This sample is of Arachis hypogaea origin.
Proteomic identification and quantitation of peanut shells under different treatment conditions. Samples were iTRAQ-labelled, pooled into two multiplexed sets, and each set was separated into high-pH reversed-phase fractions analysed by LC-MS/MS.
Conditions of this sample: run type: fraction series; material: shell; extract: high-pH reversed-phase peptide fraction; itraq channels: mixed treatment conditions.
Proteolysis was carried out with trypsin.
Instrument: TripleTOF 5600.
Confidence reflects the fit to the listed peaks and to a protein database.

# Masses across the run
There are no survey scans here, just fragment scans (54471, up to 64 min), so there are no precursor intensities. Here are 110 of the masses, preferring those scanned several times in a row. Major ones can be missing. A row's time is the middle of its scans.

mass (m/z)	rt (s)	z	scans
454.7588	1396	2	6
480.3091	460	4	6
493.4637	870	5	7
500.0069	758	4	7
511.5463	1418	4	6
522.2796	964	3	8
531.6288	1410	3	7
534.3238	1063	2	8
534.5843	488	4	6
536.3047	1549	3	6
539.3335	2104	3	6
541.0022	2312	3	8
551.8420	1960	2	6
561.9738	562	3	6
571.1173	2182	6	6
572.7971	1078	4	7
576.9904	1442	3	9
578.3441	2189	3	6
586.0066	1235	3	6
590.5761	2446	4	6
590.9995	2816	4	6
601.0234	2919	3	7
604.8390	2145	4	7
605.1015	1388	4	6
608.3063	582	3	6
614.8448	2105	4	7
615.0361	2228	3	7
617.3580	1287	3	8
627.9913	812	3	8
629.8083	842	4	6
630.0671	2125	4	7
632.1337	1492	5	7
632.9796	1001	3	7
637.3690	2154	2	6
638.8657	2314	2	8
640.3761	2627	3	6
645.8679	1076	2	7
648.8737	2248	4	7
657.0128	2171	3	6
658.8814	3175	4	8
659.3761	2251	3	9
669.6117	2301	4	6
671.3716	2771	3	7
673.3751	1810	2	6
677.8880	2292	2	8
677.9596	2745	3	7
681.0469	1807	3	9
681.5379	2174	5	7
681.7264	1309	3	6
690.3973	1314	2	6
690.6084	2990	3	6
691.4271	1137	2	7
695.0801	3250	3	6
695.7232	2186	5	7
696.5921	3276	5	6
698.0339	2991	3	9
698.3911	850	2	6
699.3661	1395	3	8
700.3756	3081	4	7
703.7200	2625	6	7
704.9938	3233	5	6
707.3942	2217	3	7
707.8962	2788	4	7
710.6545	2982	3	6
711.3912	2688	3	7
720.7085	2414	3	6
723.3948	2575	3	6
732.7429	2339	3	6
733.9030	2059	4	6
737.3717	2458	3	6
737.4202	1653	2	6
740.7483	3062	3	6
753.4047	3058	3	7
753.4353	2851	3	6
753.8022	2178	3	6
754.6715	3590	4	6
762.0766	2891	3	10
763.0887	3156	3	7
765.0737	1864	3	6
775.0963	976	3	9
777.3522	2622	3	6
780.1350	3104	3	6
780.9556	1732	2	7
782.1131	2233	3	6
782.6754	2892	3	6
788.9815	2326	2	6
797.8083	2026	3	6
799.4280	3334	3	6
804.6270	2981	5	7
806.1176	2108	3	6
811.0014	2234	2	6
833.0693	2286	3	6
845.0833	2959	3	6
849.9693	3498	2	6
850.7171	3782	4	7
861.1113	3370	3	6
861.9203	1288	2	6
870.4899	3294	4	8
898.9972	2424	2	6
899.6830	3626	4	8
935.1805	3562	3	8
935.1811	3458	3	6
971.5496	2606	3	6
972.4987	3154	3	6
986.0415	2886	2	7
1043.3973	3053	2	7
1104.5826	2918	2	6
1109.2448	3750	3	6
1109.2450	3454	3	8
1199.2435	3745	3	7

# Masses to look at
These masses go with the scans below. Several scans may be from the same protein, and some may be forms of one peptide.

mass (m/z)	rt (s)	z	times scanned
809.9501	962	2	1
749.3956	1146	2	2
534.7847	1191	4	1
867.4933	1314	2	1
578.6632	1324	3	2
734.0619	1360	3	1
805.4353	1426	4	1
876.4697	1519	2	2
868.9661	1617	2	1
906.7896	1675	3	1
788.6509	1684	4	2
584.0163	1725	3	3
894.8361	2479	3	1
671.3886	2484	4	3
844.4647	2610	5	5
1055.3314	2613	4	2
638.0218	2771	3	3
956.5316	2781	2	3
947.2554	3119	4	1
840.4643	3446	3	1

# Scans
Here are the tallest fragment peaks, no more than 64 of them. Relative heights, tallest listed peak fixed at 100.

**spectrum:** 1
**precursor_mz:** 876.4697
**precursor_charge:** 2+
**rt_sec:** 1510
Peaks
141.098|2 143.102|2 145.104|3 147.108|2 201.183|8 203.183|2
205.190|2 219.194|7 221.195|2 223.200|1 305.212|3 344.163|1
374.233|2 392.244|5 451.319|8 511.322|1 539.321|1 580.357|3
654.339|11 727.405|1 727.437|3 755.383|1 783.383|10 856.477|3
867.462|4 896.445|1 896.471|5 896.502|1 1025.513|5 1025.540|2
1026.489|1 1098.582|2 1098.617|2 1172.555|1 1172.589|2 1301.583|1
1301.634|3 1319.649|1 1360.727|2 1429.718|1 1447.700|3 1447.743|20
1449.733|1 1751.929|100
Likeliest peptide: (+304.21)-SFDEIEFEK(+304.21) [99%]
From: Gamma carbonic anhydrase 1 (Ahy_B06g086132, A0A444YWV3)
Ion assignments: 451.319 = y1, 580.357 = y2, 727.437 = y3, 856.477 = y4, 1098.582 = y6, 392.244 = b1, 539.321 = b2, 654.339 = b3, 783.383 = b4, 896.471 = b5, 1025.513 = b6, 1172.589 = b7, 1301.634 = b8, 511.322 = a2, 867.462 = precursor-H2O^2, 1751.929 = precursor, 305.212 = whole tag

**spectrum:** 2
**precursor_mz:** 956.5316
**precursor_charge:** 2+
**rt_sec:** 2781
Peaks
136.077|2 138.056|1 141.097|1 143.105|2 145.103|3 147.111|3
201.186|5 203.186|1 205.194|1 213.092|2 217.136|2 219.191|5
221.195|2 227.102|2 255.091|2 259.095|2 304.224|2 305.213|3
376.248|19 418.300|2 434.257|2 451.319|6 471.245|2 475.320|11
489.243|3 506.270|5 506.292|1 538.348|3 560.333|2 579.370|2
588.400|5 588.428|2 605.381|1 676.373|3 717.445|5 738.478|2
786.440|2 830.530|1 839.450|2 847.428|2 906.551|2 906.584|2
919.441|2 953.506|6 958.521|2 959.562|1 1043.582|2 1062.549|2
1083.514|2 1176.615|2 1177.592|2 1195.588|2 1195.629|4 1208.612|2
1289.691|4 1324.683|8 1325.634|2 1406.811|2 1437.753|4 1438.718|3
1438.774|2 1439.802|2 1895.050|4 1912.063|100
Likeliest peptide: (+304.21)-AVIELENYGLPFSR [99%]
From: Succinate dehydrogenase [ubiquinone] flavoprotein subunit, mitochondrial (Ahy_Scaffold1g106774, A0A444WS55)
Ion assignments: 506.270 = y4, 676.373 = y6, 839.450 = y7, 1195.629 = y10, 1437.753 = y12, 376.248 = b1, 475.320 = b2, 588.400 = b3, 717.445 = b4, 830.530 = b5, 959.562 = b6, 1406.811 = b10, 489.243 = y4-NH3, 1177.592 = y10-H2O, 136.077 = Imm-Y, 305.213 = whole tag

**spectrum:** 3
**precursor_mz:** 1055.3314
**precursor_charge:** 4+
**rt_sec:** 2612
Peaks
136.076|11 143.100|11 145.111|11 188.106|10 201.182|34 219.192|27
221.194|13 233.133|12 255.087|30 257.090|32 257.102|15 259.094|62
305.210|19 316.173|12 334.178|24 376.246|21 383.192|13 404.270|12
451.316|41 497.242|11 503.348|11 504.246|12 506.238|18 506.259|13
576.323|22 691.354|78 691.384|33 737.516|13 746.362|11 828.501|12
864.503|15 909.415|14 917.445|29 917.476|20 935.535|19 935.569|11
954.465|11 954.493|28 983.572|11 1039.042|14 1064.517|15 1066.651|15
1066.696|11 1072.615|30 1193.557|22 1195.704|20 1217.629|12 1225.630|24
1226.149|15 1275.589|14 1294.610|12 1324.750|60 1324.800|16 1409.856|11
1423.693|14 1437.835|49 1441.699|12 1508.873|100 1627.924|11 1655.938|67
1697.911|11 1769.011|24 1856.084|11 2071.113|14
Likeliest peptide: (+304.21)-K(+304.21)LTDEEIAFISQSATNYTNLAQVHAAENVK(+304.21) [99%]
From: Gamma carbonic anhydrase 1 (Ahy_B06g086132, A0A444YWV3)
Ion assignments: 451.316 = y1, 864.503 = y5, 935.535 = y6, 1072.615 = y7, 1039.042 = y16^2, 1225.630 = y20^2, 737.516 = b1, 1066.651 = b4, 1195.704 = b5, 1324.750 = b6, 1437.835 = b7, 1508.873 = b8, 1655.938 = b9, 1769.011 = b10, 1856.084 = b11, 2071.113 = b13, 983.572 = b12-H2O^2, 136.076 = Imm-Y, 305.210 = whole tag

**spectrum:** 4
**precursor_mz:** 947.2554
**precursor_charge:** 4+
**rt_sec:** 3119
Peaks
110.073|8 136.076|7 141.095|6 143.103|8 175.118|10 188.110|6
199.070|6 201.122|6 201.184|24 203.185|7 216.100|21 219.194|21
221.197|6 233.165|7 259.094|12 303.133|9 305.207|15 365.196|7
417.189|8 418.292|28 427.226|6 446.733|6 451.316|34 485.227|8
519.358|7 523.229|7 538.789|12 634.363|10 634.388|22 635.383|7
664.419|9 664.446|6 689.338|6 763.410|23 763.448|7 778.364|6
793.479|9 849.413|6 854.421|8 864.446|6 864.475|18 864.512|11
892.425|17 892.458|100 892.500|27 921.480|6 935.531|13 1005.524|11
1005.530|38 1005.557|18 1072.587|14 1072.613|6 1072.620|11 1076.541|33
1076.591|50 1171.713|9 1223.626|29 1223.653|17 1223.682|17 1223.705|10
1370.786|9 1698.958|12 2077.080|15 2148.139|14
Relative to scan 3, this peptide measures about 432.30 Da lighter. The peaks in common include that scan's y1, y5, y6 and y7. Shifted by that mass: scan 3's b5 to 763.410 (b4 here), b6 to 892.458 (b5 here), b7 to 1005.530 (b6 here), b8 to 1076.591 (b7 here), b9 to 1223.653 (b8 here).
Likeliest peptide: (+304.21)-LTDEEIAFISQSATNYTNLAQVHAAENVK(+304.21) [99%]
From: Gamma carbonic anhydrase 1 (Ahy_B06g086132, A0A444YWV3)
Ion assignments: 451.316 = y1, 664.419 = y3, 793.479 = y4, 864.512 = y5, 935.531 = y6, 1072.613 = y7, 1370.786 = y10, 1698.958 = y13, 2077.080 = y16, 2148.139 = y17, 418.292 = b1, 634.363 = b3, 763.410 = b4, 892.458 = b5, 1005.530 = b6, 1076.591 = b7, 1223.653 = b8, 201.122 = internal IS, 216.100 = internal SQ, 259.094 = internal EE, 303.133 = internal SQS, 365.196 = internal QVH, 110.073 = Imm-H, 136.076 = Imm-Y

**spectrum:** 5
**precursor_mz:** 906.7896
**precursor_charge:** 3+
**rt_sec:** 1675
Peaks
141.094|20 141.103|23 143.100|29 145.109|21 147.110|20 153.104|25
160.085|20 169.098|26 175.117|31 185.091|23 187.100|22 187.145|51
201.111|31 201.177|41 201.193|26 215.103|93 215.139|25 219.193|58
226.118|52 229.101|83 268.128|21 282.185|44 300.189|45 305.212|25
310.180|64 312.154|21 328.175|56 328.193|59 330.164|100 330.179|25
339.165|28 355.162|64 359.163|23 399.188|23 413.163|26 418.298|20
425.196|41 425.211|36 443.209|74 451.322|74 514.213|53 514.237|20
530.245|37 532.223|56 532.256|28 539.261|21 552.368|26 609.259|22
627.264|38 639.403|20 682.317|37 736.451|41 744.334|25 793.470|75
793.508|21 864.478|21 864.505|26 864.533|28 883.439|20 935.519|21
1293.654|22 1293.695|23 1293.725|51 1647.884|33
Likeliest peptide: (+42.01)-ATLDSDVPMVPAGEPSSSAAGPSTK(+304.21) [90%]
From: Zinc finger RING-H2-type domain-containing protein (Ahy_B03g067104, A0A445A5S4)
Ion assignments: 451.322 = y1, 552.368 = y2, 639.403 = y3, 736.451 = y4, 793.470 = y5, 864.505 = y6, 1293.695 = y11, 215.103 = b2, 443.209 = b4, 530.245 = b5, 744.334 = b7, 310.180 = b3-H2O, 425.196 = b4-H2O, 627.264 = b6-H2O, 300.189 = a3, 226.118 = internal PAG, 312.154 = internal DVP, 330.164 = internal TLD, 355.162 = internal PAGE, 399.188 = internal SDVP, 305.212 = whole tag

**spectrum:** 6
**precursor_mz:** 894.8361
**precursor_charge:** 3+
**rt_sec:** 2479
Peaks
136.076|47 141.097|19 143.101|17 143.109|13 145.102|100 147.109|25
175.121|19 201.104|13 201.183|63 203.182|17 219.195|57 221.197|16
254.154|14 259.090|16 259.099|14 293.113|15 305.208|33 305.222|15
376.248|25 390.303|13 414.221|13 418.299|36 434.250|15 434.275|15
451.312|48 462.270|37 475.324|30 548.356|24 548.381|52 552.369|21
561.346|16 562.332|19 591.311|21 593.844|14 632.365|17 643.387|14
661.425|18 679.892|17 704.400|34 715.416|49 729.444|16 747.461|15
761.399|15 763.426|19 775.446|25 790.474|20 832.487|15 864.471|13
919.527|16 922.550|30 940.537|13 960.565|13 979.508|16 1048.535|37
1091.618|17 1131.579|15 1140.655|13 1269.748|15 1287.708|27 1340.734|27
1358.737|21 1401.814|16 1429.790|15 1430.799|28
Likeliest peptide: (+304.21)-ERLPGISETAAIFAGVDVTK(+304.21) [90%]
From: Succinate dehydrogenase [ubiquinone] flavoprotein subunit, mitochondrial (Ahy_Scaffold1g106774, A0A444WS55)
Ion assignments: 451.312 = y1, 552.369 = y2, 922.550 = y6, 1140.655 = y8, 434.250 = b1, 593.844 = b8^2, 1287.708 = b9, 1358.737 = b10, 679.892 = b10^2, 1429.790 = b11, 1340.734 = b10-H2O, 763.426 = b12-NH3^2

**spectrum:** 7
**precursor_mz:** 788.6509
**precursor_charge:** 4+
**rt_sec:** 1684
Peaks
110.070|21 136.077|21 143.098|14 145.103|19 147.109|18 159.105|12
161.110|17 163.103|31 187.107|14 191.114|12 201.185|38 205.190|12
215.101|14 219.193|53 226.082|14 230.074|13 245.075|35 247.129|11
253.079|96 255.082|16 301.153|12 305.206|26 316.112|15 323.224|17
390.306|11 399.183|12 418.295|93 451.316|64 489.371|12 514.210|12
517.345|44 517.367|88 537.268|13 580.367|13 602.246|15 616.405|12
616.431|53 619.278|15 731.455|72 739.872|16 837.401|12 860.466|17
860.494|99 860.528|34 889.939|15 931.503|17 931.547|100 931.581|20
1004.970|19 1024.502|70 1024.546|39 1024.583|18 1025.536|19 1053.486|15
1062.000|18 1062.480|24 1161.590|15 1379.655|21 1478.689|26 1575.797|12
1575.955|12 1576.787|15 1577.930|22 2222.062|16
Likeliest peptide: (+304.21)-LVVDEAVN(+0.98)DDN(+0.98)SVVAMHPQTMEK(+304.21) [35%]; or (+304.21)-LVVDEAVN(+0.98)DDNSVVAMHPQTMEK(+304.21) selected as M+1 [30%]; or (+304.21)-LVVDEAVN(+0.98)DDNSVVAMHPQ(+0.98)TMEK(+304.21) [5%]; or (+304.21)-LVVDEAVNDDNSVVAMHPQ(+0.98)TMEK(+304.21) selected as M+1 [5%]; or other [25%]
From: dolichol kinase (Ahy_A03g014836, A0A445DYW4), if the peptide is right
Ion assignments under the best match: 451.316 = y1, 580.367 = y2, 418.295 = b1, 517.367 = b2, 616.431 = b3, 731.455 = b4, 860.494 = b5, 931.547 = b6, 390.306 = a1, 489.371 = a2, 316.112 = internal DEA, 110.070 = Imm-H

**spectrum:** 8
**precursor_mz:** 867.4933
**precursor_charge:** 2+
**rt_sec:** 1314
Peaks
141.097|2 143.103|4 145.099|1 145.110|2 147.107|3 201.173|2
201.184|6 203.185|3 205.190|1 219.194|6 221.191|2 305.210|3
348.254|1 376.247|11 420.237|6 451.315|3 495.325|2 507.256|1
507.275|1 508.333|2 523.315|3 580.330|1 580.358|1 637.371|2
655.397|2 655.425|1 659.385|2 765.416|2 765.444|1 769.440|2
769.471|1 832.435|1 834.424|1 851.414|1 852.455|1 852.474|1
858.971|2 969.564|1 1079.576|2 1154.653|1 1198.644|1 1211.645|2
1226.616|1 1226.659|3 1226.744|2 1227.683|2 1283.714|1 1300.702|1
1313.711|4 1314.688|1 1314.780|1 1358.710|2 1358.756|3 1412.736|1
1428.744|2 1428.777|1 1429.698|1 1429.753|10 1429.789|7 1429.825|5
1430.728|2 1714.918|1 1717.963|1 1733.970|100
Likeliest peptide: (+304.21)-AFGGQSLNFGK(+304.21) [99%]
From: Succinate dehydrogenase [ubiquinone] flavoprotein subunit, mitochondrial (Ahy_Scaffold1g106774, A0A444WS55)
Ion assignments: 451.315 = y1, 508.333 = y2, 655.397 = y3, 769.440 = y4, 969.564 = y6, 1154.653 = y8, 1211.645 = y9, 1358.756 = y10, 376.247 = b1, 523.315 = b2, 580.330 = b3, 637.371 = b4, 765.416 = b5, 852.455 = b6, 1079.576 = b8, 1226.659 = b9, 834.424 = b6-H2O, 348.254 = a1, 495.325 = a2, 1198.644 = a9, 858.971 = precursor-NH3^2, 1733.970 = precursor, 305.210 = whole tag

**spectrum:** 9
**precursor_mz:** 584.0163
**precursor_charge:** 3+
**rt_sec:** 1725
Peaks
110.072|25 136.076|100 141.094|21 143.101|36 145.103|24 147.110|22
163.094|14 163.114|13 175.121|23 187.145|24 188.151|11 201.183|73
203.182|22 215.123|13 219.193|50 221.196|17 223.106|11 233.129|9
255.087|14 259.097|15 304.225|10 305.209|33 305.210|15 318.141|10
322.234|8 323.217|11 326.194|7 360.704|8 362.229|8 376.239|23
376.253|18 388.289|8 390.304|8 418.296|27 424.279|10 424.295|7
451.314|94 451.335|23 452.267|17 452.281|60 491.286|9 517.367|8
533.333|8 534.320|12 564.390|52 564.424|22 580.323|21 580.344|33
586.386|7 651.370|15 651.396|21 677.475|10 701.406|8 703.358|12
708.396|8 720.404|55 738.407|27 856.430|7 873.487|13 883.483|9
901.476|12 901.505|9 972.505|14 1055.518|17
Likeliest peptide: (+304.21)-FQASYATILK(+304.21) [99%]
From: Signal recognition particle 14 kDa protein (Ahy_B03g067357, A0A445A6N1)
Ion assignments: 451.314 = y1, 677.475 = y3, 452.281 = b1, 580.344 = b2, 651.370 = b3, 738.407 = b4, 901.476 = b5, 972.505 = b6, 720.404 = b4-H2O, 424.279 = a1, 136.076 = Imm-Y, 305.210 = whole tag

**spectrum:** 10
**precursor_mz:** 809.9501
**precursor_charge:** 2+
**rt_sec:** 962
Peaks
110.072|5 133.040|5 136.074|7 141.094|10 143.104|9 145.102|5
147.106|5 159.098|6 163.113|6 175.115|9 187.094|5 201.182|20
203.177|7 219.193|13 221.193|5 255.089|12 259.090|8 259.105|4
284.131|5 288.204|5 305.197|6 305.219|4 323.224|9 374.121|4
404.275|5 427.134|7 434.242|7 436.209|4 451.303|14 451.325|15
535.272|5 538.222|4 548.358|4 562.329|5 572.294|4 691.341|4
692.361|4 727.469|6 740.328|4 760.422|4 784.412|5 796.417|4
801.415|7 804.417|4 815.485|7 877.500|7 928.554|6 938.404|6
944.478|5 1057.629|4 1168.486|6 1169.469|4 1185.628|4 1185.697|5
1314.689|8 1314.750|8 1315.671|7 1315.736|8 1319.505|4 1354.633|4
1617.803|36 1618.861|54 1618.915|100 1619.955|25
Likeliest peptide: (+304.21)-EQEIATQNIIR [90%]
From: Polyglutamine-binding protein 1 (Ahy_A03g015566, A0A445E145)
Ion assignments: 288.204 = y2, 815.485 = y7, 928.554 = y8, 1314.689 = b9-NH3, 1618.915 = precursor

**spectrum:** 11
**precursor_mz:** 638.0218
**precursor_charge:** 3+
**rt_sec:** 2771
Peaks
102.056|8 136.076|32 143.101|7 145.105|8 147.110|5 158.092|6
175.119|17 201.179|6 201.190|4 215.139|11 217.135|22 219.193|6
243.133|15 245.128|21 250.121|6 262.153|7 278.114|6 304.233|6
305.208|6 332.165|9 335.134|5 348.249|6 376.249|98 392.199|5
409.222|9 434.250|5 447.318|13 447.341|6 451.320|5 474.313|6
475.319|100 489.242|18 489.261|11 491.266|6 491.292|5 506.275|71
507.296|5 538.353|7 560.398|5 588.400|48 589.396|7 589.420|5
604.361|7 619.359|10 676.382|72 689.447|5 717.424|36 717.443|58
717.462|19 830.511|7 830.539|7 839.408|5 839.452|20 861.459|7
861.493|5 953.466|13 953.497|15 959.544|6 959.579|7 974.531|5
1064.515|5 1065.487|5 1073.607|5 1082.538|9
The same neutral mass as scan 2, at another charge and at about the same time. The peaks in common include that scan's b2, b3, b4, b5, b6, y4, y6 and y7.
Likeliest peptide: (+304.21)-AVIELENYGLPFSR [99%]
From: Succinate dehydrogenase [ubiquinone] flavoprotein subunit, mitochondrial (Ahy_Scaffold1g106774, A0A444WS55)
Ion assignments: 175.119 = y1, 262.153 = y2, 409.222 = y3, 506.275 = y4, 619.359 = y5, 676.382 = y6, 839.452 = y7, 953.497 = y8, 1082.538 = y9, 376.249 = b1, 475.319 = b2, 588.400 = b3, 717.443 = b4, 830.539 = b5, 959.579 = b6, 1073.607 = b7, 158.092 = y1-NH3, 245.128 = y2-NH3, 392.199 = y3-NH3, 489.242 = y4-NH3, 1064.515 = y9-H2O, 1065.487 = y9-NH3, 348.249 = a1, 447.318 = a2, 560.398 = a3, 215.139 = internal IE-CO, 243.133 = internal IE, 250.121 = internal NY-CO, 278.114 = internal NY, 332.165 = internal PFS, 335.134 = internal NYG, 102.056 = Imm-E, 136.076 = Imm-Y

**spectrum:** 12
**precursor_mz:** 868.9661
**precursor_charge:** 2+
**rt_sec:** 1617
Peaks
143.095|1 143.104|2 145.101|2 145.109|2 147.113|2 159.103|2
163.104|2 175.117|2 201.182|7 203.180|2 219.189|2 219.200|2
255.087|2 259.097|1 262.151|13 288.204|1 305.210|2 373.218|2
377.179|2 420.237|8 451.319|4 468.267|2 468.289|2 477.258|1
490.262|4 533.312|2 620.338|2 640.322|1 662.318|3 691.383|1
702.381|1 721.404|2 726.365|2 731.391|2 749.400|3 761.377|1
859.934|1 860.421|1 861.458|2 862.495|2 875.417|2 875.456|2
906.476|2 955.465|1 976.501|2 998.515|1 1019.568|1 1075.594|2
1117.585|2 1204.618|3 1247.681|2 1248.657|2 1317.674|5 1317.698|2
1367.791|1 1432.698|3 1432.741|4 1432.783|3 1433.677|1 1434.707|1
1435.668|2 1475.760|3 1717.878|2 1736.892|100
Likeliest peptide: (+304.21)-DLSEINVGDLDSR [90%]
From: SWI/SNF complex subunit SWI3D (Ahy_A03g016547, A0A445E3M2)
Ion assignments: 175.117 = y1, 262.151 = y2, 377.179 = y3, 490.262 = y4, 662.318 = y6, 761.377 = y7, 875.417 = y8, 1317.674 = y12, 420.237 = b1, 749.400 = b4, 862.495 = b5, 1075.594 = b7, 1475.760 = b11, 731.391 = b4-H2O, 721.404 = a4, 859.934 = precursor-H2O^2, 1736.892 = precursor

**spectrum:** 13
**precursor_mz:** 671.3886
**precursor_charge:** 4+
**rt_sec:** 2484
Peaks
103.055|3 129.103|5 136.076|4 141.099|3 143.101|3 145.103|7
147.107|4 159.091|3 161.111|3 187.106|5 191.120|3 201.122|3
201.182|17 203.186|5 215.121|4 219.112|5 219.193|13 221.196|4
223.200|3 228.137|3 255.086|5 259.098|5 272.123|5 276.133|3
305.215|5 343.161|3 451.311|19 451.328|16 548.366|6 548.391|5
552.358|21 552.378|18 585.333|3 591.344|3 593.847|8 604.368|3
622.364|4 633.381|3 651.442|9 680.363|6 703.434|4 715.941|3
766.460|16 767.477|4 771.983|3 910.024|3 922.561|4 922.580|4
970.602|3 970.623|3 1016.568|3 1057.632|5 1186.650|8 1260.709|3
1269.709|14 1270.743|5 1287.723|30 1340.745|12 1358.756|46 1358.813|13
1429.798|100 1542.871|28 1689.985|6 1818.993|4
Same neutral mass as scan 6, at another charge and at about the same time. Shared peaks include that scan's b8^2, b9, b10, b11, y1, y2 and y6.
Likeliest peptide: (+304.21)-ERLPGISETAAIFAGVDVTK(+304.21) [99%]
From: Succinate dehydrogenase [ubiquinone] flavoprotein subunit, mitochondrial (Ahy_Scaffold1g106774, A0A444WS55)
Ion assignments: 451.311 = y1, 552.358 = y2, 651.442 = y3, 766.460 = y4, 922.561 = y6, 703.434 = b3, 970.602 = b6, 1057.632 = b7, 1186.650 = b8, 593.847 = b8^2, 1287.723 = b9, 1358.756 = b10, 1429.798 = b11, 1542.871 = b12, 1016.568 = b17^2, 585.333 = b8-NH3^2, 1269.709 = b9-H2O, 1340.745 = b10-H2O, 191.120 = internal FA-CO, 201.122 = internal IS, 219.112 = internal FA, 272.123 = internal GVD, 276.133 = internal FAG, 343.161 = internal AGVD, 305.215 = whole tag

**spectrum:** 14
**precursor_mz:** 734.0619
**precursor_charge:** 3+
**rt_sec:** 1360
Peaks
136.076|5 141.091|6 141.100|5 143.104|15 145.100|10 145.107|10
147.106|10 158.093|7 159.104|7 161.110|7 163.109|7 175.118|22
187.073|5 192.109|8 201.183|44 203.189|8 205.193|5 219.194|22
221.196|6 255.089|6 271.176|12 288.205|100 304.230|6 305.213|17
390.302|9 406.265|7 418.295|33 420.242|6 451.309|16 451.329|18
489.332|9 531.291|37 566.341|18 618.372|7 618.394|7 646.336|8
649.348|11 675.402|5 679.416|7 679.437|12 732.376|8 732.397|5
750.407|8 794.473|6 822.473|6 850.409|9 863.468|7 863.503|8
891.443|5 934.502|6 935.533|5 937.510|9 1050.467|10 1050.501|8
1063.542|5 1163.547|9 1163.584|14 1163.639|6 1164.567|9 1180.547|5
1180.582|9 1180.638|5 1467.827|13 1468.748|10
Likeliest peptide: (+304.21)-TQDTLAEGC(+57.02)QLIDK(+304.21) [90%]
From: Succinate dehydrogenase [ubiquinone] flavoprotein subunit, mitochondrial (Ahy_Scaffold1g106774, A0A444WS55)
Ion assignments: 566.341 = y2, 679.437 = y3, 406.265 = b1, 649.348 = b3, 750.407 = b4, 863.468 = b5, 934.502 = b6, 1063.542 = b7, 732.376 = b4-H2O, 305.213 = whole tag

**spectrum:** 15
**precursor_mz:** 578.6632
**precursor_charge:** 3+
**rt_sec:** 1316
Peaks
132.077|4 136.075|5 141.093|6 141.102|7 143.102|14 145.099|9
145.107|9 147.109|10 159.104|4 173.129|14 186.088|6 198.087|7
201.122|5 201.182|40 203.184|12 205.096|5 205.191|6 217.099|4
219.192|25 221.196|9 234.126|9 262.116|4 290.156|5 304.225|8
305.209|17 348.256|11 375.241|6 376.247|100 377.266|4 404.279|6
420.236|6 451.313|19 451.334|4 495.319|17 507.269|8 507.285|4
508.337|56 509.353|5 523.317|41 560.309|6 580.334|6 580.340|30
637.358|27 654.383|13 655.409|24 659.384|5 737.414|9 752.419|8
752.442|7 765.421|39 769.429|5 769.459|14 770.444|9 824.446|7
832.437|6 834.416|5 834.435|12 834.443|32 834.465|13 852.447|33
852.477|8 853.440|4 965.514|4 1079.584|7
The same neutral mass as scan 8, in a different charge state and at about the same time. Shared peaks include scan 8's b3, b4, b5, b6, b8, y1, y2 and y3.
Likeliest peptide: (+304.21)-AFGGQSLNFGK(+304.21) [99%]
From: Succinate dehydrogenase [ubiquinone] flavoprotein subunit, mitochondrial (Ahy_Scaffold1g106774, A0A444WS55)
Ion assignments: 451.313 = y1, 508.337 = y2, 655.409 = y3, 769.459 = y4, 376.247 = b1, 523.317 = b2, 580.340 = b3, 637.358 = b4, 765.421 = b5, 852.447 = b6, 1079.584 = b8, 752.419 = y4-NH3, 834.443 = b6-H2O, 348.256 = a1, 495.319 = a2, 173.129 = internal SL-CO, 186.088 = internal GQ, 201.122 = internal SL, 205.096 = internal FG, 262.116 = internal NF, 305.209 = whole tag

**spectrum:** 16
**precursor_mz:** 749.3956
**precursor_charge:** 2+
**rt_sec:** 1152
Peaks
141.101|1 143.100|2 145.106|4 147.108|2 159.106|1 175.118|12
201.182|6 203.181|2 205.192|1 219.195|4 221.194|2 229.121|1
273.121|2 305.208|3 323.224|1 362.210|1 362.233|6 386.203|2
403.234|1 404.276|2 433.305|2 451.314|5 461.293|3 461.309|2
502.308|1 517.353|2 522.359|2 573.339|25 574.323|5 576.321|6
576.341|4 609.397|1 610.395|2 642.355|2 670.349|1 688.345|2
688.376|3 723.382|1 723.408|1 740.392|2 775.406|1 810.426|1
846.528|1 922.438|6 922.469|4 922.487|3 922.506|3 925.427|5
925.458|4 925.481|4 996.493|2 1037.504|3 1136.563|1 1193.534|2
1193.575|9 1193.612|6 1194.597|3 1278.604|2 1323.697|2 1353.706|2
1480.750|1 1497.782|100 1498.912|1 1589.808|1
Likeliest peptide: (+304.21)-GVDFSN(+0.98)AVLDR [99%]
From: Thylakoid lumenal 17.4 kDa protein (Ahy_A08g037986, A0A445BSA5)
Ion assignments: 175.118 = y1, 403.234 = y3, 502.308 = y4, 573.339 = y5, 688.376 = y6, 775.406 = y7, 922.469 = y8, 1037.504 = y9, 1136.563 = y10, 362.233 = b1, 461.309 = b2, 576.321 = b3, 723.408 = b4, 810.426 = b5, 925.458 = b6, 996.493 = b7, 1323.697 = b10, 273.121 = y2-NH3, 386.203 = y3-NH3, 670.349 = y6-H2O, 433.305 = a2, 740.392 = precursor-H2O^2

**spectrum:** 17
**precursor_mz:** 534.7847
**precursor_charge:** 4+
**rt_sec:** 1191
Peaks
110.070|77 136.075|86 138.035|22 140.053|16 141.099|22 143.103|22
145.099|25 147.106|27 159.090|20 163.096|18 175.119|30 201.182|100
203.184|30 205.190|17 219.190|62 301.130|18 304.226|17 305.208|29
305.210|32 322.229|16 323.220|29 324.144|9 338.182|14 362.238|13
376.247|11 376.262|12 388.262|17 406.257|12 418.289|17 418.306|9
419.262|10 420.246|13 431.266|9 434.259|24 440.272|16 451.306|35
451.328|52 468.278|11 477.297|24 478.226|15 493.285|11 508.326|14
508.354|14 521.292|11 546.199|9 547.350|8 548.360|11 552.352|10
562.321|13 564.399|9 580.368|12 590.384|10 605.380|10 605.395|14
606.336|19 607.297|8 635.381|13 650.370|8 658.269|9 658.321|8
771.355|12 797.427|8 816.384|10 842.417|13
Likeliest peptide: none found

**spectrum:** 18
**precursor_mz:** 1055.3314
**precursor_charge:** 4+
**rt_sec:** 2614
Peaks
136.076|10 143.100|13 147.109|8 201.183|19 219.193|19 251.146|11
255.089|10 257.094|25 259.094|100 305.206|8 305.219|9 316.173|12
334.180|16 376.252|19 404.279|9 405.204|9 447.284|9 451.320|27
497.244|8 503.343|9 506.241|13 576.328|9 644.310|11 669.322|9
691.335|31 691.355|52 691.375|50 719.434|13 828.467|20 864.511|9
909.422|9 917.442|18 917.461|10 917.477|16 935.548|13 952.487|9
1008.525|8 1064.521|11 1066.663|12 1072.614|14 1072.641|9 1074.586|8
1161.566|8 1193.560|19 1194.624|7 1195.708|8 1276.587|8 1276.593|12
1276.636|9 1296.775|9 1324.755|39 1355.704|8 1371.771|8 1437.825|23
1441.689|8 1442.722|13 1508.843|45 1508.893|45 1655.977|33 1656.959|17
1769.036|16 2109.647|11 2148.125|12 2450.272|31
The same precursor as scan 3 and at about the same time. The peaks in common include scan 3's b6, b7, b8, b10, y1, y5, y6 and y7.
Likeliest peptide: (+304.21)-K(+304.21)LTDEEIAFISQSATNYTNLAQVHAAENVK(+304.21) [90%]
From: Gamma carbonic anhydrase 1 (Ahy_B06g086132, A0A444YWV3)
Ion assignments: 451.320 = y1, 864.511 = y5, 935.548 = y6, 1072.614 = y7, 2148.125 = y17, 1074.586 = y17^2, 2450.272 = y20, 1355.704 = y22^2, 1008.525 = y25^3, 1066.663 = b4, 1195.708 = b5, 1324.755 = b6, 1437.825 = b7, 719.434 = b7^2, 1508.893 = b8, 1655.977 = b9, 828.467 = b9^2, 1769.036 = b10, 2109.647 = precursor^2, 136.076 = Imm-Y

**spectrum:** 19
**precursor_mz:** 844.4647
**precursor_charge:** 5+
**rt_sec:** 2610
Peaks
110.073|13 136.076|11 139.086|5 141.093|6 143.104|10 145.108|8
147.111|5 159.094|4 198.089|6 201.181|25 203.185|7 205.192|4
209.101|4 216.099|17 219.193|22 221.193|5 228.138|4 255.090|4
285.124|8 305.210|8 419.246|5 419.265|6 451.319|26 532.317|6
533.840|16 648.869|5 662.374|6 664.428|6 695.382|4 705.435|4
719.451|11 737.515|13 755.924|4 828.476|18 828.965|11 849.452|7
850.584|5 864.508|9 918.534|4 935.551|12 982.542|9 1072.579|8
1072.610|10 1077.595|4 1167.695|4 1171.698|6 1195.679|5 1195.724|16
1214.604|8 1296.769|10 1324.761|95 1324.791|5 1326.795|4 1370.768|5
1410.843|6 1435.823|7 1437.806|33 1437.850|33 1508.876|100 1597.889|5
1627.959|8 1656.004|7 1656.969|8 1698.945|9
Same neutral mass as scan 3, in a different charge state and at about the same time. Recurring here: scan 3's b5, b6, b7, b8, y1, y5, y6 and y7.
Likeliest peptide: (+304.21)-K(+304.21)LTDEEIAFISQSATNYTNLAQVHAAENVK(+304.21) [99%]
From: Gamma carbonic anhydrase 1 (Ahy_B06g086132, A0A444YWV3)
Ion assignments: 451.319 = y1, 664.428 = y3, 864.508 = y5, 935.551 = y6, 1072.610 = y7, 1370.768 = y10, 1597.889 = y12, 1698.945 = y13, 737.515 = b1, 850.584 = b2, 533.840 = b4^2, 1195.724 = b5, 1324.761 = b6, 1437.850 = b7, 1508.876 = b8, 828.476 = b9^2, 918.534 = y6-NH3, 1296.769 = a6, 198.089 = internal SQ-H2O, 216.099 = internal SQ, 110.073 = Imm-H, 136.076 = Imm-Y, 305.210 = whole tag

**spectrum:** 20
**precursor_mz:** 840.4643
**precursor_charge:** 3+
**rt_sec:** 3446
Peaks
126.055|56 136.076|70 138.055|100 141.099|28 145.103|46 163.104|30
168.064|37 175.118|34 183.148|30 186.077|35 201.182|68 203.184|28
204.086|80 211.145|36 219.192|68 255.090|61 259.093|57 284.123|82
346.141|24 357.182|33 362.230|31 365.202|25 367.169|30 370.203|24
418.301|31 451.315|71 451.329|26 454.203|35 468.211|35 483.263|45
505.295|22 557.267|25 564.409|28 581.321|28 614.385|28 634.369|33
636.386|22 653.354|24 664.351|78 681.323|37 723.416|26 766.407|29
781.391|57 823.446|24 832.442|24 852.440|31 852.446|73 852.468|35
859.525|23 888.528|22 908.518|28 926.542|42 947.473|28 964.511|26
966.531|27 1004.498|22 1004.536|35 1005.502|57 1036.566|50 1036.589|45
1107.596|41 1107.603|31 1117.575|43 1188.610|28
Likeliest peptide: (+304.21)-EAEFALAALMEIPSQYK(+304.21) [99%]
From: RING-type domain-containing protein (Ahy_A03g013995, A0A445DWW3)
Ion assignments: 451.315 = y1, 614.385 = y2, 926.542 = y5, 505.295 = b2, 781.391 = b4, 852.440 = b5, 1036.566 = b7, 1107.596 = b8, 908.518 = y5-H2O, 136.076 = Imm-Y

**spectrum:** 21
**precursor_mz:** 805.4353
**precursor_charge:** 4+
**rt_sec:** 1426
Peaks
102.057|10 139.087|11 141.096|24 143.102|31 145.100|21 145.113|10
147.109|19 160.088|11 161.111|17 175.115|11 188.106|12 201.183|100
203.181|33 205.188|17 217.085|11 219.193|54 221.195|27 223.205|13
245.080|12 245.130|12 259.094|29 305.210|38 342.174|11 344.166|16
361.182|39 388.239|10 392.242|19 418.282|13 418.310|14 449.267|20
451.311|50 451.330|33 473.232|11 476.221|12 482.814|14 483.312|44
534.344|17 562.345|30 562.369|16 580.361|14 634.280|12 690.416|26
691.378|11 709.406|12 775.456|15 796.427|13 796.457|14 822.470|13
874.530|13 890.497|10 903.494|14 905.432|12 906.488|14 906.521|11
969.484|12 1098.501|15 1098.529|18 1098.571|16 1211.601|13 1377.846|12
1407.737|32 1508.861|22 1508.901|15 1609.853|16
Likeliest peptide: (+304.21)-SGITTGSEGDGLK(+304.21)PPFIDEEEK(+304.21) [90%]
From: RRM domain-containing protein (Ahy_B02g057674, A0A445ACN7)
Ion assignments: 451.311 = y1, 580.361 = y2, 709.406 = y3, 1407.737 = y9, 392.242 = b1, 449.267 = b2, 562.345 = b3, 906.488 = b13^2, 890.497 = b7-H2O, 1609.853 = precursor^2, 305.210 = whole tag

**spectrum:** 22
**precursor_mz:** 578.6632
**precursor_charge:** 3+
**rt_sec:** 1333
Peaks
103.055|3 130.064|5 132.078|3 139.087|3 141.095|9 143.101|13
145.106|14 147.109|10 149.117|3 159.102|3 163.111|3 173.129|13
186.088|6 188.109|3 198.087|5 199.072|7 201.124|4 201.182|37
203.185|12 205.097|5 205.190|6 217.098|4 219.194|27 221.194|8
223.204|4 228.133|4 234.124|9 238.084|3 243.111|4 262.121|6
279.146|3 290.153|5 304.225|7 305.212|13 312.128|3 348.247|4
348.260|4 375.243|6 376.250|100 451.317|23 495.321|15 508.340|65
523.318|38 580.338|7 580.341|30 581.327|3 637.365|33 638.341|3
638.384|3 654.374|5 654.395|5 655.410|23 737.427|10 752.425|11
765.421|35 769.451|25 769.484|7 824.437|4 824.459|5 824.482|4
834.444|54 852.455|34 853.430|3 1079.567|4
The same precursor as scan 15 and at about the same time. Recurring here: that scan's b3, b4, b5, b6, y1, y2, y3 and y4.
Likeliest peptide: (+304.21)-AFGGQSLNFGK(+304.21) [99%]
From: Succinate dehydrogenase [ubiquinone] flavoprotein subunit, mitochondrial (Ahy_Scaffold1g106774, A0A444WS55)
Ion assignments: 451.317 = y1, 508.340 = y2, 655.410 = y3, 769.451 = y4, 376.250 = b1, 523.318 = b2, 580.341 = b3, 637.365 = b4, 765.421 = b5, 852.455 = b6, 638.384 = y3-NH3, 752.425 = y4-NH3, 834.444 = b6-H2O, 348.260 = a1, 495.321 = a2, 737.427 = a5, 824.459 = a6, 173.129 = internal SL-CO, 186.088 = internal GQ, 201.124 = internal SL, 205.097 = internal FG, 228.133 = internal LN, 234.124 = internal NF-CO, 243.111 = internal GGQ, 262.121 = internal NF, 305.212 = whole tag

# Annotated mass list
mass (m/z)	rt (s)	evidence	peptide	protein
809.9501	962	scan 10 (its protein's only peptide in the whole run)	(+304.21)-EQEIATQNIIR	Polyglutamine-binding protein 1 (A0A445E145) (rests on one peptide)
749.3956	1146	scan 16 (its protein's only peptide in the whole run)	(+304.21)-GVDFSN(+0.98)AVLDR	Thylakoid lumenal 17.4 kDa protein (A0A445BSA5) (rests on one peptide)
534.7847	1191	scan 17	not assigned	-
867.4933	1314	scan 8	(+304.21)-AFGGQSLNFGK(+304.21)	Succinate dehydrogenase [ubiquinone] flavoprotein subunit, mitochondrial (A0A444WS55)
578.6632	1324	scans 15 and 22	(+304.21)-AFGGQSLNFGK(+304.21)	Succinate dehydrogenase [ubiquinone] flavoprotein subunit, mitochondrial (A0A444WS55)
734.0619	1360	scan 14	(+304.21)-TQDTLAEGC(+57.02)QLIDK(+304.21)	Succinate dehydrogenase [ubiquinone] flavoprotein subunit, mitochondrial (A0A444WS55)
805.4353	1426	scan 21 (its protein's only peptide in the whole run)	(+304.21)-SGITTGSEGDGLK(+304.21)PPFIDEEEK(+304.21)	RRM domain-containing protein (A0A445ACN7) (rests on one peptide)
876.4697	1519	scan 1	(+304.21)-SFDEIEFEK(+304.21)	Gamma carbonic anhydrase 1 (A0A444YWV3)
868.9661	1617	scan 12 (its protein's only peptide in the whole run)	(+304.21)-DLSEINVGDLDSR	SWI/SNF complex subunit SWI3D (A0A445E3M2) (rests on one peptide)
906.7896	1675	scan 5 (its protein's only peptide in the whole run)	(+42.01)-ATLDSDVPMVPAGEPSSSAAGPSTK(+304.21)	Zinc finger RING-H2-type domain-containing protein (A0A445A5S4) (rests on one peptide)
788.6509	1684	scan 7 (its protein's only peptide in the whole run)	(+304.21)-LVVDEAVN(+0.98)DDN(+0.98)SVVAMHPQTMEK(+304.21) (only a guess)	dolichol kinase (A0A445DYW4), if the peptide is right (rests on one peptide)
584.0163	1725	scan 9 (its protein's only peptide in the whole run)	(+304.21)-FQASYATILK(+304.21)	Signal recognition particle 14 kDa protein (A0A445A6N1) (rests on one peptide)
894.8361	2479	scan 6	(+304.21)-ERLPGISETAAIFAGVDVTK(+304.21)	Succinate dehydrogenase [ubiquinone] flavoprotein subunit, mitochondrial (A0A444WS55)
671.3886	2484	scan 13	(+304.21)-ERLPGISETAAIFAGVDVTK(+304.21)	Succinate dehydrogenase [ubiquinone] flavoprotein subunit, mitochondrial (A0A444WS55)
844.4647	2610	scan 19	(+304.21)-K(+304.21)LTDEEIAFISQSATNYTNLAQVHAAENVK(+304.21)	Gamma carbonic anhydrase 1 (A0A444YWV3)
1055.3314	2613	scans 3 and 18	(+304.21)-K(+304.21)LTDEEIAFISQSATNYTNLAQVHAAENVK(+304.21)	Gamma carbonic anhydrase 1 (A0A444YWV3)
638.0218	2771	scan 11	(+304.21)-AVIELENYGLPFSR	Succinate dehydrogenase [ubiquinone] flavoprotein subunit, mitochondrial (A0A444WS55)
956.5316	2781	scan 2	(+304.21)-AVIELENYGLPFSR	Succinate dehydrogenase [ubiquinone] flavoprotein subunit, mitochondrial (A0A444WS55)
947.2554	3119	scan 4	(+304.21)-LTDEEIAFISQSATNYTNLAQVHAAENVK(+304.21)	Gamma carbonic anhydrase 1 (A0A444YWV3)
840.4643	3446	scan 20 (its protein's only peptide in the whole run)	(+304.21)-EAEFALAALMEIPSQYK(+304.21)	RING-type domain-containing protein (A0A445DWW3) (rests on one peptide)

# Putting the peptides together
- Scans 1, 3, 4, 18 and 19: 3 peptides of Gamma carbonic anhydrase 1 (Ahy_B06g086132, A0A444YWV3). These scans cover residues 191-229 of its 273 residues.
- Scans 2, 6, 8, 11, 13, 14, 15 and 22: 4 peptides of Succinate dehydrogenase [ubiquinone] flavoprotein subunit, mitochondrial (Ahy_Scaffold1g106774, A0A444WS55). These scans cover residues 134-147, 157-167, 364-383 and 518-531 of its 634 residues.